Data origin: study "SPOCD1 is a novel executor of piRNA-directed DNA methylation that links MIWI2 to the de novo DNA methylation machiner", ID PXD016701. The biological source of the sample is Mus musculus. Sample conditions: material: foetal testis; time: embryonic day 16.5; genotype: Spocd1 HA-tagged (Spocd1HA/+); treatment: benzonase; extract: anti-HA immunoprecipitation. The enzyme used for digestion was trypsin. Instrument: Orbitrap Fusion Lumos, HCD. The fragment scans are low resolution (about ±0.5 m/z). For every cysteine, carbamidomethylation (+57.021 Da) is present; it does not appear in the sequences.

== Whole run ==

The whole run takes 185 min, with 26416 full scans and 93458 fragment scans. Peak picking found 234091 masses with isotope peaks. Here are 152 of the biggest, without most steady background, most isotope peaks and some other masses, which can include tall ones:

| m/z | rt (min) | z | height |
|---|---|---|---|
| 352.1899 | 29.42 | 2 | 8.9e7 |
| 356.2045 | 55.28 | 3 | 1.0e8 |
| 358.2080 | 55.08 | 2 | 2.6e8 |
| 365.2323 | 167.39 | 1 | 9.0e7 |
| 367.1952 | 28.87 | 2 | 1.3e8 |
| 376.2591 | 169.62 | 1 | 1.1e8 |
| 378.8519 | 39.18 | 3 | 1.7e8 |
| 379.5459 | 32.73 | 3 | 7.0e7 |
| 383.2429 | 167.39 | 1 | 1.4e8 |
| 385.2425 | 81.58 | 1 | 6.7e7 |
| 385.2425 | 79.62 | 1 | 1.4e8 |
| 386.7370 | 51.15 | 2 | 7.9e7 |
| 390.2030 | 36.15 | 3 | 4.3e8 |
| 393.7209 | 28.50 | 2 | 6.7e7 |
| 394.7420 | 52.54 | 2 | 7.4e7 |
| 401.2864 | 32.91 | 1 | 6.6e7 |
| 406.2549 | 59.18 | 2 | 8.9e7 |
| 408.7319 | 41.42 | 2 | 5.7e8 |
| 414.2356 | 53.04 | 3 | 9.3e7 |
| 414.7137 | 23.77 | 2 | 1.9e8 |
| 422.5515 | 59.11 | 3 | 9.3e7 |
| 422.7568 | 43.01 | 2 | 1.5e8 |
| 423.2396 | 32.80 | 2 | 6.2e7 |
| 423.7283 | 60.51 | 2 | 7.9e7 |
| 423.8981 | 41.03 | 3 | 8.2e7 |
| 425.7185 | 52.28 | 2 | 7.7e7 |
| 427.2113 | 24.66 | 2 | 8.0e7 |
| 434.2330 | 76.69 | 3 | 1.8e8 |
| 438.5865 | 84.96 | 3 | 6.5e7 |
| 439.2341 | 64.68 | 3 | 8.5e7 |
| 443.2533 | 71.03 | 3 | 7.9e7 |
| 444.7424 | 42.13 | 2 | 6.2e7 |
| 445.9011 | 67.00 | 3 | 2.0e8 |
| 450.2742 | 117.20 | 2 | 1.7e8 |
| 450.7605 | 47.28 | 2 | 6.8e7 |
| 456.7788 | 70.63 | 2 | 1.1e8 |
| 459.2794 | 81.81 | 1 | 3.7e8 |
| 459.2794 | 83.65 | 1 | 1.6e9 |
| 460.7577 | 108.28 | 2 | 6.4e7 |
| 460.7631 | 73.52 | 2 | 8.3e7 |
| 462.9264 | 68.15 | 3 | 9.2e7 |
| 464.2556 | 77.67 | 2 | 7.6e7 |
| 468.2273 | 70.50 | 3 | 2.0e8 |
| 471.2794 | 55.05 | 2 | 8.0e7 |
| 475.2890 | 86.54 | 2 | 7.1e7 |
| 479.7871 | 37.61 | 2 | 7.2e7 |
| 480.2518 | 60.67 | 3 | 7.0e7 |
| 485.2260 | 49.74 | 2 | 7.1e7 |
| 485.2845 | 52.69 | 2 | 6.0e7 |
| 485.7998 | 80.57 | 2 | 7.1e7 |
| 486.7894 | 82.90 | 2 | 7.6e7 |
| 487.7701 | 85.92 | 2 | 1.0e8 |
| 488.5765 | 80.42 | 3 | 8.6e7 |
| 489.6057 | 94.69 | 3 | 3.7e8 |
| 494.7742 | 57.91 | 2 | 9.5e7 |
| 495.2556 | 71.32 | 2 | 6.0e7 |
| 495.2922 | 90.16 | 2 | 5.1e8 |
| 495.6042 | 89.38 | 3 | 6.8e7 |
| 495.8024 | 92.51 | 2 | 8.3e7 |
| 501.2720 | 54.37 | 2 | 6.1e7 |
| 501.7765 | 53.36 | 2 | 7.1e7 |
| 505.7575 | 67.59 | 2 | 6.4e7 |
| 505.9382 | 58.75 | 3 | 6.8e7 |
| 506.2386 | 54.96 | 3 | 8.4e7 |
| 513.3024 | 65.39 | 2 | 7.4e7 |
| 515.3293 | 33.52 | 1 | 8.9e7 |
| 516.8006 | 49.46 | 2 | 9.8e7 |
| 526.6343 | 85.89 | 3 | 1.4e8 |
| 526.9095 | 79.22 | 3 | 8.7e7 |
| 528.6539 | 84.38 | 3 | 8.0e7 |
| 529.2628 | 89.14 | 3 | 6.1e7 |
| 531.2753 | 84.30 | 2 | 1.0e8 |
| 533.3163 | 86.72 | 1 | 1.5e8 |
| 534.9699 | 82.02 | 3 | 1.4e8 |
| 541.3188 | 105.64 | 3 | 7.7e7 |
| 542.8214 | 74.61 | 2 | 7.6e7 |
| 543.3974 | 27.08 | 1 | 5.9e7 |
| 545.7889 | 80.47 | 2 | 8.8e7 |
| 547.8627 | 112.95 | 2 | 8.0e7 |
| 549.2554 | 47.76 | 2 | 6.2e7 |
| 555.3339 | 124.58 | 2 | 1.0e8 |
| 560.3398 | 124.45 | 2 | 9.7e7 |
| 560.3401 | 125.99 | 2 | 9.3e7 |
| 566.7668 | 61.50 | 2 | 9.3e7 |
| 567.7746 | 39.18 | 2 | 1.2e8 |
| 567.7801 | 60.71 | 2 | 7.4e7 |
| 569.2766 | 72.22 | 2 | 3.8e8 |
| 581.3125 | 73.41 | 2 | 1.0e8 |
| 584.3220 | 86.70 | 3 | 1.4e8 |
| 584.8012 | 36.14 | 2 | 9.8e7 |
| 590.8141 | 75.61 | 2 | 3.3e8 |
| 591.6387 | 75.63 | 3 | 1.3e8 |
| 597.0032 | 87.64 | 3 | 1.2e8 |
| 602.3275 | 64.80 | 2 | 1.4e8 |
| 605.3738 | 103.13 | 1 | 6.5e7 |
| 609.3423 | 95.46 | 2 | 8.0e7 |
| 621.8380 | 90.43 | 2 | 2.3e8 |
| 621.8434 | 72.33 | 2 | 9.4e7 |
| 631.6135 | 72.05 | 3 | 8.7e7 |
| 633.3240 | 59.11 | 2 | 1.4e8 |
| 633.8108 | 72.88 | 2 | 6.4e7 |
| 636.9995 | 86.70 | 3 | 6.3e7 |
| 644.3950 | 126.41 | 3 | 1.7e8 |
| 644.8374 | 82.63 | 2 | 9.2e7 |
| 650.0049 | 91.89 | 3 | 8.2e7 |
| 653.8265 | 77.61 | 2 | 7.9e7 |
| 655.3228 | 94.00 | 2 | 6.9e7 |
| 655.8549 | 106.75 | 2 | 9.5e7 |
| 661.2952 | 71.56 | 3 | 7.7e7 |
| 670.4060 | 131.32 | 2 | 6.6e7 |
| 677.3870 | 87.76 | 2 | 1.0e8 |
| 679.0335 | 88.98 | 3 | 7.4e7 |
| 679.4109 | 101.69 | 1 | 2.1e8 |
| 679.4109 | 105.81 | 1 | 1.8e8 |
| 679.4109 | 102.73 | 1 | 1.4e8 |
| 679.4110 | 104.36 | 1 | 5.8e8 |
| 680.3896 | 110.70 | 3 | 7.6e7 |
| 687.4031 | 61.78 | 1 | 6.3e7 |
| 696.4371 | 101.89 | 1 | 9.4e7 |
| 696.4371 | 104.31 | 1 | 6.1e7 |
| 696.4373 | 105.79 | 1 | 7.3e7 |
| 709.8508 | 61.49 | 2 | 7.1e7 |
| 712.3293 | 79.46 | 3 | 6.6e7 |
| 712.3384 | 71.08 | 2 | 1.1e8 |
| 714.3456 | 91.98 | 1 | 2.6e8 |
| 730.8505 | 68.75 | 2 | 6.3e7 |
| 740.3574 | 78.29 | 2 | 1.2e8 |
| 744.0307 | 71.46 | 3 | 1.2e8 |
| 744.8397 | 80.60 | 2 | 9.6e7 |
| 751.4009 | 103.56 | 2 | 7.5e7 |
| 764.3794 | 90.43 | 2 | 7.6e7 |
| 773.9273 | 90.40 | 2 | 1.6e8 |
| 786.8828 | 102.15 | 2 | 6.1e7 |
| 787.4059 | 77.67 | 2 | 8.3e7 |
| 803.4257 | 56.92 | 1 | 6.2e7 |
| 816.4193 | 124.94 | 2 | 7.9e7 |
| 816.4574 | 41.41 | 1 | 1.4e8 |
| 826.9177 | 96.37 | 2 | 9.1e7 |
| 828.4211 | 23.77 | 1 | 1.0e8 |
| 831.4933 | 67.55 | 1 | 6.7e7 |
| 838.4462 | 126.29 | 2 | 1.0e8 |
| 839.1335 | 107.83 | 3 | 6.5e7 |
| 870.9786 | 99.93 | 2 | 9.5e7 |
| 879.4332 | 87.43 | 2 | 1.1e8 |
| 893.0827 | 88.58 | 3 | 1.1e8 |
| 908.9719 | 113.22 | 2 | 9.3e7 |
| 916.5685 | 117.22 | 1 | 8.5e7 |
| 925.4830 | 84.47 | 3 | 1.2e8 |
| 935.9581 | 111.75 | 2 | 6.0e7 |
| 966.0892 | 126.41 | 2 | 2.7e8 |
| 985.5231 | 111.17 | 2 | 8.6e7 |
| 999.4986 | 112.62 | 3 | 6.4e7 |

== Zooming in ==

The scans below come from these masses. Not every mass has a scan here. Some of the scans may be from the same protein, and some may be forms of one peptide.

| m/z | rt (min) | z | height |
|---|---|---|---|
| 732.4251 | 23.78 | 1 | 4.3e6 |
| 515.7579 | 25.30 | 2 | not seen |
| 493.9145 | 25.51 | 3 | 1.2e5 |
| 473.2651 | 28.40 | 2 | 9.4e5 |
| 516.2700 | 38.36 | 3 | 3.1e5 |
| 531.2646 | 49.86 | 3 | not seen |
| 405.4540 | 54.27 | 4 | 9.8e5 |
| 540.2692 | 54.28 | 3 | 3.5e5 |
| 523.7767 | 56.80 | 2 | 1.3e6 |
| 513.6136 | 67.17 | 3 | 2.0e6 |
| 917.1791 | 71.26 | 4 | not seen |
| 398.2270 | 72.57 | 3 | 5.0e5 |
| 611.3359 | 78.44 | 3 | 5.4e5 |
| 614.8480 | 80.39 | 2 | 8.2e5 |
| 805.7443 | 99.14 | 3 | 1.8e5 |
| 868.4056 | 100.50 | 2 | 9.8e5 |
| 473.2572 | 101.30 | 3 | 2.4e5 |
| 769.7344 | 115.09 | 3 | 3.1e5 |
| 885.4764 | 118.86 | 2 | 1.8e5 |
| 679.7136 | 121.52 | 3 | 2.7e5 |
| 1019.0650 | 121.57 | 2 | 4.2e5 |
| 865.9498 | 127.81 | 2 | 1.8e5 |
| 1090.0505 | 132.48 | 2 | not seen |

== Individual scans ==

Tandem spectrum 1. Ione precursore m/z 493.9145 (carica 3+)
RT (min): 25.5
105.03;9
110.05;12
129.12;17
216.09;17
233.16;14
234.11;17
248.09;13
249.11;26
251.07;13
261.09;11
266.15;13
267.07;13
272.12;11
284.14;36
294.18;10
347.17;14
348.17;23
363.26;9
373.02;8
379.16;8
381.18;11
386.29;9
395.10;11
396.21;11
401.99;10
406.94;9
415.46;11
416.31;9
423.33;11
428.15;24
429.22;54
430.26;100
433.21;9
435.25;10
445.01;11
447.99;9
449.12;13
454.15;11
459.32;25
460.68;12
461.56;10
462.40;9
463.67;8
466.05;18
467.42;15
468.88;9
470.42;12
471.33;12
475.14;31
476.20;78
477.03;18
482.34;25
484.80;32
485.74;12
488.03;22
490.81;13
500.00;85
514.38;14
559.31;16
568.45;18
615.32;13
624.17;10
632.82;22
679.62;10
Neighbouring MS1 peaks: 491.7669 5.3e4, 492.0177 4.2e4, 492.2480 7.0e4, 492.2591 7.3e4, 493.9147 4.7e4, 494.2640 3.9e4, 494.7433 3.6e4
Annotated peaks: 272.12 y2, 514.38 y4, 615.32 y5, 500.00 y9^2+, 568.45 y10^2+, 632.82 y11^2+, 216.09 b2, 482.34 b4, 433.21 b8^2+, 110.05 immonium H
Ranking: {"SQEHPASQTNKPR": "99%"}
Source protein: GATOR1 complex protein NPRL3 (Nprl3, Q8VIJ8)

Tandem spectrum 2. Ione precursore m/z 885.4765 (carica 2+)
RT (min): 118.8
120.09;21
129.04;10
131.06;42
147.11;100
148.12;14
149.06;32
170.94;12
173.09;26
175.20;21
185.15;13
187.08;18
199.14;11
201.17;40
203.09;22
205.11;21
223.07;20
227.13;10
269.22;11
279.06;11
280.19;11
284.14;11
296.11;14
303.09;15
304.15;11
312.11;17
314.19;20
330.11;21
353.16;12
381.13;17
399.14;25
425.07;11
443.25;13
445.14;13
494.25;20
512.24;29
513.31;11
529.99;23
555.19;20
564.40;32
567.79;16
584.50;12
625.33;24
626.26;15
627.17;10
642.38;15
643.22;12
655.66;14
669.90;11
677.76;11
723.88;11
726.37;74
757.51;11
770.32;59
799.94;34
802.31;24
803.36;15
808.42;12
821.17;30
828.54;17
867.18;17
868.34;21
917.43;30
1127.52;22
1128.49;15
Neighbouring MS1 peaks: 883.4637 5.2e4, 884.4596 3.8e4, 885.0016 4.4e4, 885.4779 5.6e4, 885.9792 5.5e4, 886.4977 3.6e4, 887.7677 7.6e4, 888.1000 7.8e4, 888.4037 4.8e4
Annotated peaks: 175.20 y1, 555.19 y5, 642.38 y6, 802.31 y7, 917.43 y8, 1127.52 y10, 564.40 y10^2+, 201.17 b2, 314.19 b3, 296.11 b3-H2O, 512.24 b5-H2O, 173.09 a2, 625.33 b6-H2O or y6-NH3, 513.31 b5-H2O isotope, 803.36 y7 isotope
Ranking: {"SLLSELPIDCSPALVR": "98%"}
Source protein: GATOR1 complex protein NPRL3 (Nprl3, Q8VIJ8)

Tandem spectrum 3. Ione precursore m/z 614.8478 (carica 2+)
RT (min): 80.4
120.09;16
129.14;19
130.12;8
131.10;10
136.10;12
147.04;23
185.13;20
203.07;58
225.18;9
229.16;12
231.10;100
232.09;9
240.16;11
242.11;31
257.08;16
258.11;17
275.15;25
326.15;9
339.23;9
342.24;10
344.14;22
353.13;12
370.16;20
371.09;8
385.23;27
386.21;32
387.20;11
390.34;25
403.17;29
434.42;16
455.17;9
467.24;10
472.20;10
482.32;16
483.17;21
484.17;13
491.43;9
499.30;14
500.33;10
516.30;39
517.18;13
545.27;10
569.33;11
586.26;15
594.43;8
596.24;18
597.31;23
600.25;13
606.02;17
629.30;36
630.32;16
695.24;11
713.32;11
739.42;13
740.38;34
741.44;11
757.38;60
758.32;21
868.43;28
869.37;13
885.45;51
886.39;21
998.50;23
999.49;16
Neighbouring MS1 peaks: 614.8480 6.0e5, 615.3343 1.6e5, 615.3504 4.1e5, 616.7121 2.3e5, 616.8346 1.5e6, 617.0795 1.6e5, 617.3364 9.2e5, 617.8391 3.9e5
Annotated peaks: 147.04 y1, 275.15 y2, 403.17 y3, 516.30 y4, 629.30 y5, 757.38 y6, 885.45 y7, 998.50 y8, 231.10 b2, 344.14 b3, 472.20 b4, 600.25 b5, 713.32 b6, 257.08 y2-H2O, 258.11 y2-NH3, 740.38 y6-NH3, 868.43 y7-NH3, 326.15 b3-H2O, 455.17 b4-NH3, 695.24 b6-H2O, 203.07 a2, 606.02 precursor-H2O^2+, 517.18 y4 isotope, 630.32 y5 isotope, 741.44 y6-NH3 isotope, 758.32 y6 isotope, 869.37 y7-NH3 isotope, 886.39 y7 isotope, 999.49 y8 isotope
Ranking: {"TELQQLIQQK": "99%"}
Source protein: Phosphoinositide 3-kinase regulatory subunit 4 (Pik3r4, Q8VD65)

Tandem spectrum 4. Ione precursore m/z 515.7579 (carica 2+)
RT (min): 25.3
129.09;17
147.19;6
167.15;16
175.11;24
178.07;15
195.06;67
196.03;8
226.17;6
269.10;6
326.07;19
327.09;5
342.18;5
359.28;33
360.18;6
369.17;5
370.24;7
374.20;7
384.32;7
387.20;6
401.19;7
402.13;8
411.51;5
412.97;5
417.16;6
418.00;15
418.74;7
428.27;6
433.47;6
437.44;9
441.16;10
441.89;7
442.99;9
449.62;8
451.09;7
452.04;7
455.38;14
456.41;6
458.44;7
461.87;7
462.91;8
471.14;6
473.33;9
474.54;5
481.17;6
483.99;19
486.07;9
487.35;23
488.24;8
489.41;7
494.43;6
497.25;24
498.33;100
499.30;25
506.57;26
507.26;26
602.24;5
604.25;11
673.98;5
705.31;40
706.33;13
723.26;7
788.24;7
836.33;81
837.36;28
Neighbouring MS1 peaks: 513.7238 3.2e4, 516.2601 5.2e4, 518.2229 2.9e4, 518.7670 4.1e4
Annotated peaks: 175.11 y1, 374.20 y3, 604.25 y5, 705.31 y6, 836.33 y7, 418.74 y7^2+, 487.35 y8^2+, 195.06 b2, 326.07 b3, 167.15 a2, 506.57 precursor-H2O^2+, 706.33 y6 isotope, 837.36 y7 isotope
Ranking: {"GHMTTEAKR": "99%"}
Source protein: Cell division cycle 5-like protein (Cdc5l, Q6A068)

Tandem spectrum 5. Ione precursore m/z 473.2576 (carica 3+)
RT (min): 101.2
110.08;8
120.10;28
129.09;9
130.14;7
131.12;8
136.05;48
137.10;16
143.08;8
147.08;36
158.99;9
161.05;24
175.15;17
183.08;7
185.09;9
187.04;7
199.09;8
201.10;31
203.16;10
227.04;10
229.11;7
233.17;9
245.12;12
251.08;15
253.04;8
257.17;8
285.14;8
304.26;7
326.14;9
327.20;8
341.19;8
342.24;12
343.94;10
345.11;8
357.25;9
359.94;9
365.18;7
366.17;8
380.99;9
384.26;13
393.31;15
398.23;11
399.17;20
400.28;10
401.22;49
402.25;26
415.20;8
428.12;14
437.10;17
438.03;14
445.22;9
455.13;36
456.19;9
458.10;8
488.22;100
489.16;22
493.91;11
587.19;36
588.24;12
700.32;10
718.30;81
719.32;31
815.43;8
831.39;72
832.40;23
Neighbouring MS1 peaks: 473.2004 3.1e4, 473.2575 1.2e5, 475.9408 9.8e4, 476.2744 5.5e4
Annotated peaks: 175.15 y1, 304.26 y2, 401.22 y3, 201.10 y3^2+, 488.22 y4, 587.19 y5, 700.32 y6, 815.43 y7, 136.05 b2^2+, 718.30 b5, 359.94 b5^2+, 831.39 b6, 285.14 y5-H2O^2+, 399.17 b3-H2O or y7-H2O^2+, 120.10 immonium F, 158.99 immonium W, 489.16 y4 isotope, 588.24 y5 isotope, 719.32 b5 isotope, 832.40 b6 isotope
Ranking: {"IRFWDLVSPER": "99%"}
Source protein: Phosphoinositide 3-kinase regulatory subunit 4 (Pik3r4, Q8VD65)

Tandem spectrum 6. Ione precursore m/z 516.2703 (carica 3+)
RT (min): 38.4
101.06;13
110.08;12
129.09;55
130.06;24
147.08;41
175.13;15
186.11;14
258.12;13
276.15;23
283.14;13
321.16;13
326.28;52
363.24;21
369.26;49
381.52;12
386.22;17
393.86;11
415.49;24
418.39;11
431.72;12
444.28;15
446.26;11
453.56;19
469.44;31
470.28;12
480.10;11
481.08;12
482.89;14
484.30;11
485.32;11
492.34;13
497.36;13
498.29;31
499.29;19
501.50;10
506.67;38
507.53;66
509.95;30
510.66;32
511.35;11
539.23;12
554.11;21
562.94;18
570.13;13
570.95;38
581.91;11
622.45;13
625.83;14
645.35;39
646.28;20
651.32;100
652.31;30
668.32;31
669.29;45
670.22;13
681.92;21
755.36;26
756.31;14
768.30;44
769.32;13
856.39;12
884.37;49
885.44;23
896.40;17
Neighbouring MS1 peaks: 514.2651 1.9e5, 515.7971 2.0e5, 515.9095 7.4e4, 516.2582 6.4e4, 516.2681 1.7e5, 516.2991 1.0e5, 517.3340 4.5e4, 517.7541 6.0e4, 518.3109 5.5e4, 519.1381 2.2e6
Annotated peaks: 175.13 y1, 369.26 y3, 651.32 y6, 622.45 y11^2+, 415.49 y11^3+, 482.89 y13^3+, 570.13 b5, 669.29 b6, 768.30 b7, 896.40 b8, 276.15 a3, 497.36 y4 or b9^2+, 554.11 y10^2+ or y5, 110.08 immonium H, 652.31 y6 isotope, 670.22 b6 isotope, 769.32 b7 isotope
Ranking: {"TSDHEVVQPGKPPR": "99%"}
Source protein: Phosphoinositide 3-kinase regulatory subunit 4 (Pik3r4, Q8VD65)

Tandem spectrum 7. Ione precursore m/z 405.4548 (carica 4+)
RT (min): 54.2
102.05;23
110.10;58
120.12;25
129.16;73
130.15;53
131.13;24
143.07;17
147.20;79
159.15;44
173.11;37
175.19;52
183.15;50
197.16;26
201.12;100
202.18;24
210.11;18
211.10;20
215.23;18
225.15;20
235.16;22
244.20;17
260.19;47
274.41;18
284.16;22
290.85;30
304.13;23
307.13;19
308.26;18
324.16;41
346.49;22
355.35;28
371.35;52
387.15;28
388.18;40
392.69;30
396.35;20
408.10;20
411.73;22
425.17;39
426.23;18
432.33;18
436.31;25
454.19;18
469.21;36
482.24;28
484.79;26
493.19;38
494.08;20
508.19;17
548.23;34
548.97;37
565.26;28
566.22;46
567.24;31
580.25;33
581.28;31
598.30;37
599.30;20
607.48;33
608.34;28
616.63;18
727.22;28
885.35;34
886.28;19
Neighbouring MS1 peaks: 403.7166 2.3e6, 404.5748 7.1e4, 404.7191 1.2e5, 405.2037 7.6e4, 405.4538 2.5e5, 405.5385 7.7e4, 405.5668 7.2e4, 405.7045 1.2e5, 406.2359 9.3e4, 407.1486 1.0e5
Annotated peaks: 147.20 y1, 284.16 y2, 469.21 y4, 235.16 y4^2+, 598.30 y5, 727.22 y6, 885.35 y8, 548.23 y10^2+, 201.12 b2, 387.15 b3, 183.15 b2-H2O, 173.11 a2, 110.10 immonium H, 159.15 immonium W, 886.28 y8 isotope
Ranking: {"VTWHPLSAEEGQHK": "95%"}
Source protein: Collagen alpha-1(XIV) chain (Col14a1, Q80X19)

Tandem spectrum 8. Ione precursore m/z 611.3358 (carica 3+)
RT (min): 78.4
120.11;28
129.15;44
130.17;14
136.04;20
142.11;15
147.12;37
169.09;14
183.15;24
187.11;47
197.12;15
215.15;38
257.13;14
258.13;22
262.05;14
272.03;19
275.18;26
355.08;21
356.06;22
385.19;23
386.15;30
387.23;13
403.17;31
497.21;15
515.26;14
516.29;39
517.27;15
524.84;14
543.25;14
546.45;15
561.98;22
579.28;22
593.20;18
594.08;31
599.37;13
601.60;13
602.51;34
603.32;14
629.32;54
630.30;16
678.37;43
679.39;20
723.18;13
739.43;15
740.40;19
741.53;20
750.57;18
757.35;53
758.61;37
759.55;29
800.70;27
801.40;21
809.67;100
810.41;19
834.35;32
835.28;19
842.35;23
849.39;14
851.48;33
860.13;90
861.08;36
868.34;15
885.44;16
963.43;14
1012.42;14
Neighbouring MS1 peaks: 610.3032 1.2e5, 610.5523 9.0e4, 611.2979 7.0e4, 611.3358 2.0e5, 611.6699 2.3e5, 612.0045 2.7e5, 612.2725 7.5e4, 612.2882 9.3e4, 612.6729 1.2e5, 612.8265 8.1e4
Compared with scan 3, this peptide measures about 603.30 Da heavier. The peaks in common include that scan's y1, y2, y3, y4, y5, y6 and y7. Shifted by that mass: scan 3's b2 to 834.35 (b7 here).
Annotated peaks: 147.12 y1, 275.18 y2, 403.17 y3, 516.29 y4, 629.32 y5, 757.35 y6, 885.44 y7, 809.67 y13^2+, 860.13 y14^2+, 215.15 b2, 834.35 b7, 602.51 b10^2+, 129.15 y1-H2O, 257.13 y2-H2O, 258.13 y2-NH3, 385.19 y3-H2O, 386.15 y3-NH3, 739.43 y6-H2O, 740.40 y6-NH3, 197.12 b2-H2O, 187.11 a2, 517.27 y4 isotope, 630.30 y5 isotope, 835.28 b7 isotope
Ranking: {"ITTCKTELQQLIQQK": "99%"}
Source protein: Phosphoinositide 3-kinase regulatory subunit 4 (Pik3r4, Q8VD65)

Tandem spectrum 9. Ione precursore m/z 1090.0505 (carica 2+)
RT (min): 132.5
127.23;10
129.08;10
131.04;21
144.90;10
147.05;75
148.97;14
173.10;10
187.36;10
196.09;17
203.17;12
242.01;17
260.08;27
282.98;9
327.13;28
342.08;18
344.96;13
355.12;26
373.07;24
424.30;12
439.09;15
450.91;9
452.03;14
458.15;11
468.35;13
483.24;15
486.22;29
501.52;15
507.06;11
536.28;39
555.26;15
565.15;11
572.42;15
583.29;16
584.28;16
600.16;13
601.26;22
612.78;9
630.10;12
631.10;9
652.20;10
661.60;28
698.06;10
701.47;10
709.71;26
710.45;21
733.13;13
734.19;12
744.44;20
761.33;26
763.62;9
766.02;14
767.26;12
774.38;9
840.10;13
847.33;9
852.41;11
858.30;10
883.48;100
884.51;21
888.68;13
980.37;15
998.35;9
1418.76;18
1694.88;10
Annotated peaks: 147.05 y1, 572.42 y5, 883.48 y8, 612.78 y11^2+, 661.60 y12^2+, 1418.76 y13, 847.33 y15^2+, 173.10 b2, 373.07 b4, 486.22 b5, 601.26 b6, 761.33 b7, 858.30 b8, 129.08 y1-H2O, 483.24 y4-H2O, 242.01 b3-H2O, 355.12 b4-H2O, 583.29 b6-H2O, 458.15 a5, 260.08 b3 or y2, 555.26 y5-NH3 or y10-H2O^2+, 884.51 y8 isotope
Ranking: {"N[Deamidated]GSLLDCPPPEDPTIAQLLK": "98%"}
Source protein: Phosphoinositide 3-kinase regulatory subunit 4 (Pik3r4, Q8VD65)

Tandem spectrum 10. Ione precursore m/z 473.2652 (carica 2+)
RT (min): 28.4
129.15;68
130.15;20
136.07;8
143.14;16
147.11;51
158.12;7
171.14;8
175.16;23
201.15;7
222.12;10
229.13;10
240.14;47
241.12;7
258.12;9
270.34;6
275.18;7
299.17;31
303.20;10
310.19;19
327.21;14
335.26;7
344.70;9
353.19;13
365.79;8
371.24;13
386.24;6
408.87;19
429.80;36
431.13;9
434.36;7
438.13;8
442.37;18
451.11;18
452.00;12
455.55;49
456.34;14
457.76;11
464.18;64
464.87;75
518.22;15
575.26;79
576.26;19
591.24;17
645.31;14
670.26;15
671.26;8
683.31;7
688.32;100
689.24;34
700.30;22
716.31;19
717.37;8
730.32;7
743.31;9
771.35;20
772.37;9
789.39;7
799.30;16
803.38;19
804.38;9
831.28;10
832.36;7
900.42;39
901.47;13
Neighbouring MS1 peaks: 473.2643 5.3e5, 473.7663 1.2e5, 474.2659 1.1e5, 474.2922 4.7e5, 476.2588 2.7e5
Annotated peaks: 147.11 y1, 575.26 y5, 688.32 y6, 344.70 y6^2+, 258.12 b2, 371.24 b3, 700.30 b6, 799.30 b7, 129.15 y1-H2O, 229.13 y2-NH3, 670.26 y6-H2O, 240.14 b2-H2O, 353.19 b3-H2O, 683.31 b6-NH3, 464.18 precursor-H2O^2+, 576.26 y5 isotope, 671.26 y6-H2O isotope, 689.24 y6 isotope
Ranking: {"QELSELVK": "99%"}
Source protein: Potassium channel subfamily T member 1 (Kcnt1, Q6ZPR4)

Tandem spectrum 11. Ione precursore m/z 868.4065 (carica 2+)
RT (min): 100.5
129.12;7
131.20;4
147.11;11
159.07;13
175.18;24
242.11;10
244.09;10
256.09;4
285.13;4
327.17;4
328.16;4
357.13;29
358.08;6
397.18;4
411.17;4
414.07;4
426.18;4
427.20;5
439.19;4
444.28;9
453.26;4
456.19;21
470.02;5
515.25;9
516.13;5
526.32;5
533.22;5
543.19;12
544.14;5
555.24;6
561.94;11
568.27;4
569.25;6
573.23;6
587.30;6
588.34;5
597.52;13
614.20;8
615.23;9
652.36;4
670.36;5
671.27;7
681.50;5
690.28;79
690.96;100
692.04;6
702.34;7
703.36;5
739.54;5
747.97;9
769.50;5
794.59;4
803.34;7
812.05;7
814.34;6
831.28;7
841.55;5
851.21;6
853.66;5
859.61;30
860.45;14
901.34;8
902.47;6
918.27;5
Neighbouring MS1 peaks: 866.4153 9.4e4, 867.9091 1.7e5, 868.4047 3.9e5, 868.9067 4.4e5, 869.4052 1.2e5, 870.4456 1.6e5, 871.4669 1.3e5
Annotated peaks: 175.18 y1, 444.28 y3, 573.23 y4, 702.34 y5, 533.22 y8^2+, 561.94 y9^2+, 597.52 y10^2+, 690.28 y11^2+, 747.97 y12^2+, 242.11 b2, 357.13 b3, 543.19 b4, 614.20 b5, 671.27 b6, 814.34 y6-NH3, 526.32 b4-NH3, 515.25 a4, 859.61 precursor-H2O^2+, 159.07 immonium W, 358.08 b3 isotope, 544.14 b4 isotope
Ranking: {"[Acetyl]-AQDWAGFSEEELRR": "99%"}
Source protein: RAB6-interacting golgin (Gorab, Q8BRM2)

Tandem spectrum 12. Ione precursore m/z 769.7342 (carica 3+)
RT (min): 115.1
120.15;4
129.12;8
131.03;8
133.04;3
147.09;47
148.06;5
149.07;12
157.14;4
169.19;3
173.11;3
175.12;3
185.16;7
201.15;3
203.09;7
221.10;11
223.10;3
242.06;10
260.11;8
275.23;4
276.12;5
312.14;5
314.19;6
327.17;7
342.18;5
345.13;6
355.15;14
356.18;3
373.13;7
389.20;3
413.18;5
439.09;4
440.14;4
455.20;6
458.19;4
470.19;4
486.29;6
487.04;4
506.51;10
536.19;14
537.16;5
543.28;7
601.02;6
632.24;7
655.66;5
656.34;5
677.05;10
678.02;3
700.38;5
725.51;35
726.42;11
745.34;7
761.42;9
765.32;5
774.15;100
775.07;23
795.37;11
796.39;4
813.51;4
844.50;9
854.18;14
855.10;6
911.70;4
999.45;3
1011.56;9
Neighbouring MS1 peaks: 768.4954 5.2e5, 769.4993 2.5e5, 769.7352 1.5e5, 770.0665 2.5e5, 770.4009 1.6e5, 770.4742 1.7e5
Relative to scan 9, this peptide measures about 128.09 Da heavier. Shared peaks include that scan's b2, b4, b5, b7 and y1. Shifted by that mass, divided by the ion's charge: scan 9's y5 to 700.38 (y6 here), y8 to 1011.56 (y9 here), y11^2+ to 677.05 (y12^2+ here), y12^2+ to 725.51 (y13^2+ here), y15^2+ to 911.70 (y16^2+ here).
Annotated peaks: 147.09 y1, 275.23 y2, 700.38 y6, 813.51 y7, 1011.56 y9, 506.51 y9^2+, 677.05 y12^2+, 725.51 y13^2+, 774.15 y14^2+, 854.18 y15^2+, 911.70 y16^2+, 173.11 b2, 260.11 b3, 373.13 b4, 486.29 b5, 761.42 b7, 129.12 y1-H2O, 242.06 b3-H2O, 355.15 b4-H2O, 795.37 b15-H2O^2+
Ranking: {"N[Deamidated]GSLLDCPPPEDPTIAQLLKK": "98%"}
Source protein: Phosphoinositide 3-kinase regulatory subunit 4 (Pik3r4, Q8VD65)

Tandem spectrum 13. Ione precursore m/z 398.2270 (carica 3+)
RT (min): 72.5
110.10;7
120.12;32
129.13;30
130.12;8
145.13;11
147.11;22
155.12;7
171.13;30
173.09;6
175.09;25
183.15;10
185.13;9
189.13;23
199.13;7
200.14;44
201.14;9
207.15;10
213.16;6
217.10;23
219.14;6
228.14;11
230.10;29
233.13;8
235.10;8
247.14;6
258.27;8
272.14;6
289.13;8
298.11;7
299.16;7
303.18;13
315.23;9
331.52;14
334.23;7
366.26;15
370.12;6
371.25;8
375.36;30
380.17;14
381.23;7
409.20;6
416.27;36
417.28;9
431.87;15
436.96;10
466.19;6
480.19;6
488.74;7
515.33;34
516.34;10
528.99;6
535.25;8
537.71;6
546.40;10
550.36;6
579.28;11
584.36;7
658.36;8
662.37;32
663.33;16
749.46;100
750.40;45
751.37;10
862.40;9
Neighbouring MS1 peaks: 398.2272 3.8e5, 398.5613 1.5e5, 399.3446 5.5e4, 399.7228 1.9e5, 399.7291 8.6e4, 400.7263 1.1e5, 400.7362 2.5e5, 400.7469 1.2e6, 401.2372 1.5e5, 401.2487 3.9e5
Annotated peaks: 175.09 y1, 303.18 y2, 416.27 y3, 515.33 y4, 258.27 y4^2+, 662.37 y5, 749.46 y6, 375.36 y6^2+, 431.87 y7^2+, 488.74 y8^2+, 546.40 y9^2+, 217.10 b2, 366.26 y6-H2O^2+, 199.13 b2-H2O, 380.17 b7-H2O^2+, 436.96 b8-H2O^2+, 189.13 a2, 862.40 y7 or a8, 120.12 immonium F, 417.28 y3 isotope, 516.34 y4 isotope, 663.33 y5 isotope, 750.40 y6 isotope
Ranking: {"TDNISFVLKR": "99%"}
Source protein: Tyrosine-protein kinase JAK1 (Jak1, P52332)

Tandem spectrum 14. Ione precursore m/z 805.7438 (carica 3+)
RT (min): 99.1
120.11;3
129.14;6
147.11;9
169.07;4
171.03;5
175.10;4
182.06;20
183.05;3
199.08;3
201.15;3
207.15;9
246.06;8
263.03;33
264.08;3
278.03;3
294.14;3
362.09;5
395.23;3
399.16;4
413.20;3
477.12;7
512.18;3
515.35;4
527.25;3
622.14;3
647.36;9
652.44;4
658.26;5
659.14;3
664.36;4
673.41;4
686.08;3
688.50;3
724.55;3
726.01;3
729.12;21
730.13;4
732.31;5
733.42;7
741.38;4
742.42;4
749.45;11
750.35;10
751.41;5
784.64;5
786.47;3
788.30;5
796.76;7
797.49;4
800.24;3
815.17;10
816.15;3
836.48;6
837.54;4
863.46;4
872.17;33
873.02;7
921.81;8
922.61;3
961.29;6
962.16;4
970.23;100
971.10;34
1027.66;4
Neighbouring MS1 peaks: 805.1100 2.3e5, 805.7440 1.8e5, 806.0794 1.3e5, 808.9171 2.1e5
Annotated peaks: 175.10 y1, 515.35 y4, 741.38 y6, 729.12 y12^2+, 786.47 y13^2+, 815.17 y14^2+, 872.17 y15^2+, 970.23 y17^2+, 647.36 y17^3+, 1027.66 y18^2+, 263.03 b2, 362.09 b3, 182.06 b3^2+, 477.12 b4
Ranking: {"DM[Oxidation]VDPVNGDTLTERDIIVLQR": "99%"}
Source protein: Nitric oxide synthase-interacting protein (Nosip, Q9D6T0)

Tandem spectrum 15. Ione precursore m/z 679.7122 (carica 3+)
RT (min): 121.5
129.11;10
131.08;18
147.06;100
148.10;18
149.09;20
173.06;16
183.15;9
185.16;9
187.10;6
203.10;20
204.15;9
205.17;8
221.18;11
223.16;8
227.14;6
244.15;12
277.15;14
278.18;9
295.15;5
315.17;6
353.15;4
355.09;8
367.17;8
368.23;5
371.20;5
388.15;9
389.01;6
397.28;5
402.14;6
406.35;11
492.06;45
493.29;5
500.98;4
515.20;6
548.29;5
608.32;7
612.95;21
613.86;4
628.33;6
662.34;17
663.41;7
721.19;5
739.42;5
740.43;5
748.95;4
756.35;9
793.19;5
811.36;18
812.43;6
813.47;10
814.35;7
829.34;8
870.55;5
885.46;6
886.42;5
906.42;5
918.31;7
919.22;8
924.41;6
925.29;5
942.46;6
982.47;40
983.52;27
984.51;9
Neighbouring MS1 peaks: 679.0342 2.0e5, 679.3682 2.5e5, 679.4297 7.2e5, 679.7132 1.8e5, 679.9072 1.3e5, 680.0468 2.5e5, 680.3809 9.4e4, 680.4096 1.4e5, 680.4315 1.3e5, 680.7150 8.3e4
Annotated peaks: 147.06 y1, 244.15 y2, 315.17 y3, 402.14 y4, 515.20 y5, 628.33 y6, 756.35 y7, 885.46 y8, 982.47 y9, 492.06 y9^2+, 548.29 y10^2+, 813.47 y16^2+, 829.34 b9, 942.46 b10, 129.11 y1-H2O, 227.14 y2-NH3, 739.42 y7-NH3, 811.36 b9-H2O, 924.41 b10-H2O, 812.43 b9-H2O isotope, 983.52 y9 isotope
Ranking: {"LGLQDGSASLLPEQLLSAPK": "99%"}
Source protein: RAB6-interacting golgin (Gorab, Q8BRM2)

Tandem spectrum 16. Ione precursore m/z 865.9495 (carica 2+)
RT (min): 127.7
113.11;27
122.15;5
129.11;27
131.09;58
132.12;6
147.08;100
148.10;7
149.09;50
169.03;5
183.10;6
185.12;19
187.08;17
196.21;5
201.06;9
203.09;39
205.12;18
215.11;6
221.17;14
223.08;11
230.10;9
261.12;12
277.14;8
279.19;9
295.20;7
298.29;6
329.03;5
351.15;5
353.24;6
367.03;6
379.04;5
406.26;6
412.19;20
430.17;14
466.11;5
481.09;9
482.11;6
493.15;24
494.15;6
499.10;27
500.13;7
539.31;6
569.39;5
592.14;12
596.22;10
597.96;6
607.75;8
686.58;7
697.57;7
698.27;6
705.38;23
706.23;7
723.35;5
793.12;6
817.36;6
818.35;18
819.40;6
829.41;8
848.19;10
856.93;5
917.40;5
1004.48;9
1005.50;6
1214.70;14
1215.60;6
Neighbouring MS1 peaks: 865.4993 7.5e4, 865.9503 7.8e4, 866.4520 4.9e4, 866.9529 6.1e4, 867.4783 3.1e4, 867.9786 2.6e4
Annotated peaks: 406.26 y4, 493.15 y5, 592.14 y6, 705.38 y7, 818.35 y8, 917.40 y9, 1004.48 y10, 1214.70 y12, 607.75 y12^2+, 215.11 b2, 329.03 b3, 430.17 b4, 412.19 b4-H2O, 499.10 b5-H2O, 596.22 b6-H2O, 187.08 a2, 856.93 precursor-H2O^2+, 494.15 y5 isotope, 706.23 y7 isotope, 819.40 y8 isotope, 1005.50 y10 isotope, 1215.60 y12 isotope
Ranking: {"[Acetyl]-GDNTSPISVILVSSGSR": "99%"}
Source protein: GATOR1 complex protein NPRL3 (Nprl3, Q8VIJ8)

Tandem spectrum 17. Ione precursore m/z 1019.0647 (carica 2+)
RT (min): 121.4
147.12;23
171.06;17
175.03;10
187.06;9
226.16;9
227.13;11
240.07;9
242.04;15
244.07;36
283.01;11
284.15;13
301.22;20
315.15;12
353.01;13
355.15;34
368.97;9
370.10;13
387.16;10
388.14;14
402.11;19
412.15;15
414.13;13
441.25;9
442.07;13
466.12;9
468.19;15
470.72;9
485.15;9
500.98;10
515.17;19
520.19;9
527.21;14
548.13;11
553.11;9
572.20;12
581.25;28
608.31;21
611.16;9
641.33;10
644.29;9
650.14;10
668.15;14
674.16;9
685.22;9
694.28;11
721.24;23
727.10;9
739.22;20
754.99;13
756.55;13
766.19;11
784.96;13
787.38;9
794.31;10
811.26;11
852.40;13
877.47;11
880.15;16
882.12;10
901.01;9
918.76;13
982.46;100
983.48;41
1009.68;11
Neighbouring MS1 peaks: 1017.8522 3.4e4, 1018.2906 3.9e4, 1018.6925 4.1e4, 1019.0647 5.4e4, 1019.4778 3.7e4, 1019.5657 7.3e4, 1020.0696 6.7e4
Same neutral mass as scan 15, in a different charge state and at about the same time. Shared peaks include scan 15's y1, y2, y3, y4, y5 and y9.
Annotated peaks: 147.12 y1, 244.07 y2, 315.15 y3, 402.11 y4, 515.17 y5, 982.46 y9, 877.47 y17^2+, 171.06 b2, 284.15 b3, 412.15 b4, 527.21 b5, 811.26 b9-H2O, 983.48 y9 isotope
Ranking: {"LGLQDGSASLLPEQLLSAPK": "99%"}
Source protein: RAB6-interacting golgin (Gorab, Q8BRM2)

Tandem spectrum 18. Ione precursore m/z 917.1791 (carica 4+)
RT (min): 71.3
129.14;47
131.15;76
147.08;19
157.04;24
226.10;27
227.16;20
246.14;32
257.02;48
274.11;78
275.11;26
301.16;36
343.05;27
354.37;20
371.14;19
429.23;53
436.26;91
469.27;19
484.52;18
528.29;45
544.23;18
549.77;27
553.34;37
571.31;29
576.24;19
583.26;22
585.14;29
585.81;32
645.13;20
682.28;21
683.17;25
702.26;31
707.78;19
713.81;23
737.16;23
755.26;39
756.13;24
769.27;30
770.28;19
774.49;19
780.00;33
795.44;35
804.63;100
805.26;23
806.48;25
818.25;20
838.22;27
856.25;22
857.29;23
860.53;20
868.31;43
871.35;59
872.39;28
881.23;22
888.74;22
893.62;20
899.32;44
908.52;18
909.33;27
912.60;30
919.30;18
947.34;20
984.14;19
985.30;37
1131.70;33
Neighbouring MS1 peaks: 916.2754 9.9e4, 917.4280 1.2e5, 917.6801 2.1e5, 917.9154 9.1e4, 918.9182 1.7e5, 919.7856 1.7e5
Annotated peaks: 147.08 y1, 301.16 y3, 429.23 y4, 544.23 y5, 774.49 y7, 871.35 y8, 436.26 y8^2+, 528.29 y10^2+, 804.63 y15^2+, 274.11 b2, 371.14 b3, 583.26 b5, 769.27 b7, 856.25 b8, 129.14 y1-H2O, 838.22 b8-H2O, 246.14 a2, 343.05 a3, 912.60 precursor-H2O^4+, 770.28 b7 isotope, 872.39 y8 isotope
Ranking: {"LCPPDGESVSSELAEENNEPQKQAPSPETDKPGK at M+1": "90%"}
Source protein: RAB6-interacting golgin (Gorab, Q8BRM2)

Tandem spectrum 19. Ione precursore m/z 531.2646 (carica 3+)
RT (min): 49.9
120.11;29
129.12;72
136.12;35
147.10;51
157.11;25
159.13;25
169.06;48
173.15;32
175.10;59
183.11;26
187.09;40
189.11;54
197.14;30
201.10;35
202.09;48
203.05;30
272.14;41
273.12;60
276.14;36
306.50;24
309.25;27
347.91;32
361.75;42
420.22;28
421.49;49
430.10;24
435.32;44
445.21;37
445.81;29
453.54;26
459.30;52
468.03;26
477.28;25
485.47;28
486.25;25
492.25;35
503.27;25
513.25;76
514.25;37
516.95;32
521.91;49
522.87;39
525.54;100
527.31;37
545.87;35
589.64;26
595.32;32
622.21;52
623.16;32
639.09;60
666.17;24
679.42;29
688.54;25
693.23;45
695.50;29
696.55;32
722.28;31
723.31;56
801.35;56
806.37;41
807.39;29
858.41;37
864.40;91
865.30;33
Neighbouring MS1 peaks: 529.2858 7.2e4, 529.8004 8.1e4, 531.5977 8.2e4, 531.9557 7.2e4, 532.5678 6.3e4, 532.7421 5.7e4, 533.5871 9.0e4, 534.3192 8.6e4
Annotated peaks: 175.10 y1, 276.14 y2, 420.22 y4, 622.21 y6, 723.31 y7, 492.25 y9^2+, 197.14 b3^2+, 722.28 b6, 435.32 b7^2+, 157.11 y1-H2O, 525.54 precursor-H2O^3+, 120.11 immonium F
Ranking: {"HVRDTLFTSDSGTR": "55%"}
Source protein: Collagen alpha-1(XIV) chain (Col14a1, Q80X19), if the peptide is right

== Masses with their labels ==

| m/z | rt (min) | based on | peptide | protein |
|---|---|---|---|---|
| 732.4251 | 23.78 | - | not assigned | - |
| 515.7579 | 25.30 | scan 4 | GHMTTEAKR | Cdc5l |
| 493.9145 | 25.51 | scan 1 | SQEHPASQTNKPR | Nprl3 |
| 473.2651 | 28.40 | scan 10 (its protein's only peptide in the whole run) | QELSELVK | Kcnt1 (rests on one peptide) |
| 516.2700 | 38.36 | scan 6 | TSDHEVVQPGKPPR | Pik3r4 |
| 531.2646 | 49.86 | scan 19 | HVRDTLFTSDSGTR (uncertain) | Col14a1, if the peptide is right |
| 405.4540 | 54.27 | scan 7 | VTWHPLSAEEGQHK | Col14a1 |
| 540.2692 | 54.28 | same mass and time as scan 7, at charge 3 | VTWHPLSAEEGQHK | Col14a1 |
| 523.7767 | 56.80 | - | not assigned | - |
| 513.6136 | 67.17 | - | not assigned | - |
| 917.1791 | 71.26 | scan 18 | LCPPDGESVSSELAEENNEPQKQAPSPETDKPGK at M+1 | Gorab |
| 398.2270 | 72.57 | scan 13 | TDNISFVLKR | Jak1 |
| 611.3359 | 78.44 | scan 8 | ITTCKTELQQLIQQK | Pik3r4 |
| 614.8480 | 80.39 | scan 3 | TELQQLIQQK | Pik3r4 |
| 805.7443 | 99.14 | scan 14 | DM[Oxidation]VDPVNGDTLTERDIIVLQR | Nosip |
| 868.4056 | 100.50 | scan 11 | [Acetyl]-AQDWAGFSEEELRR | Gorab |
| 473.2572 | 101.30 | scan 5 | IRFWDLVSPER | Pik3r4 |
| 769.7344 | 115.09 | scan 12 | N[Deamidated]GSLLDCPPPEDPTIAQLLKK | Pik3r4 |
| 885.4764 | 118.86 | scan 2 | SLLSELPIDCSPALVR | Nprl3 |
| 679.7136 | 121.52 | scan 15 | LGLQDGSASLLPEQLLSAPK | Gorab |
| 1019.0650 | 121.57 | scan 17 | LGLQDGSASLLPEQLLSAPK | Gorab |
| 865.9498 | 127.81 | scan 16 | [Acetyl]-GDNTSPISVILVSSGSR | Nprl3 |
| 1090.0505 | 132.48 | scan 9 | N[Deamidated]GSLLDCPPPEDPTIAQLLK | Pik3r4 |

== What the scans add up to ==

- Scans 1, 2 and 16: 3 peptides of GATOR1 complex protein NPRL3 (Nprl3, Q8VIJ8). These scans cover residues 2-18, 31-43 and 269-284 of its 569 residues.
- Scans 3, 5, 6, 8, 9 and 12: 6 peptides of Phosphoinositide 3-kinase regulatory subunit 4 (Pik3r4, Q8VD65). These scans cover residues 753-773, 878-891, 937-951 and 1265-1275 of its 1358 residues.
- Scans 11, 15, 17 and 18: 3 peptides of RAB6-interacting golgin (Gorab, Q8BRM2). These scans cover residues 2-15, 51-70 and 310-343 of its 368 residues.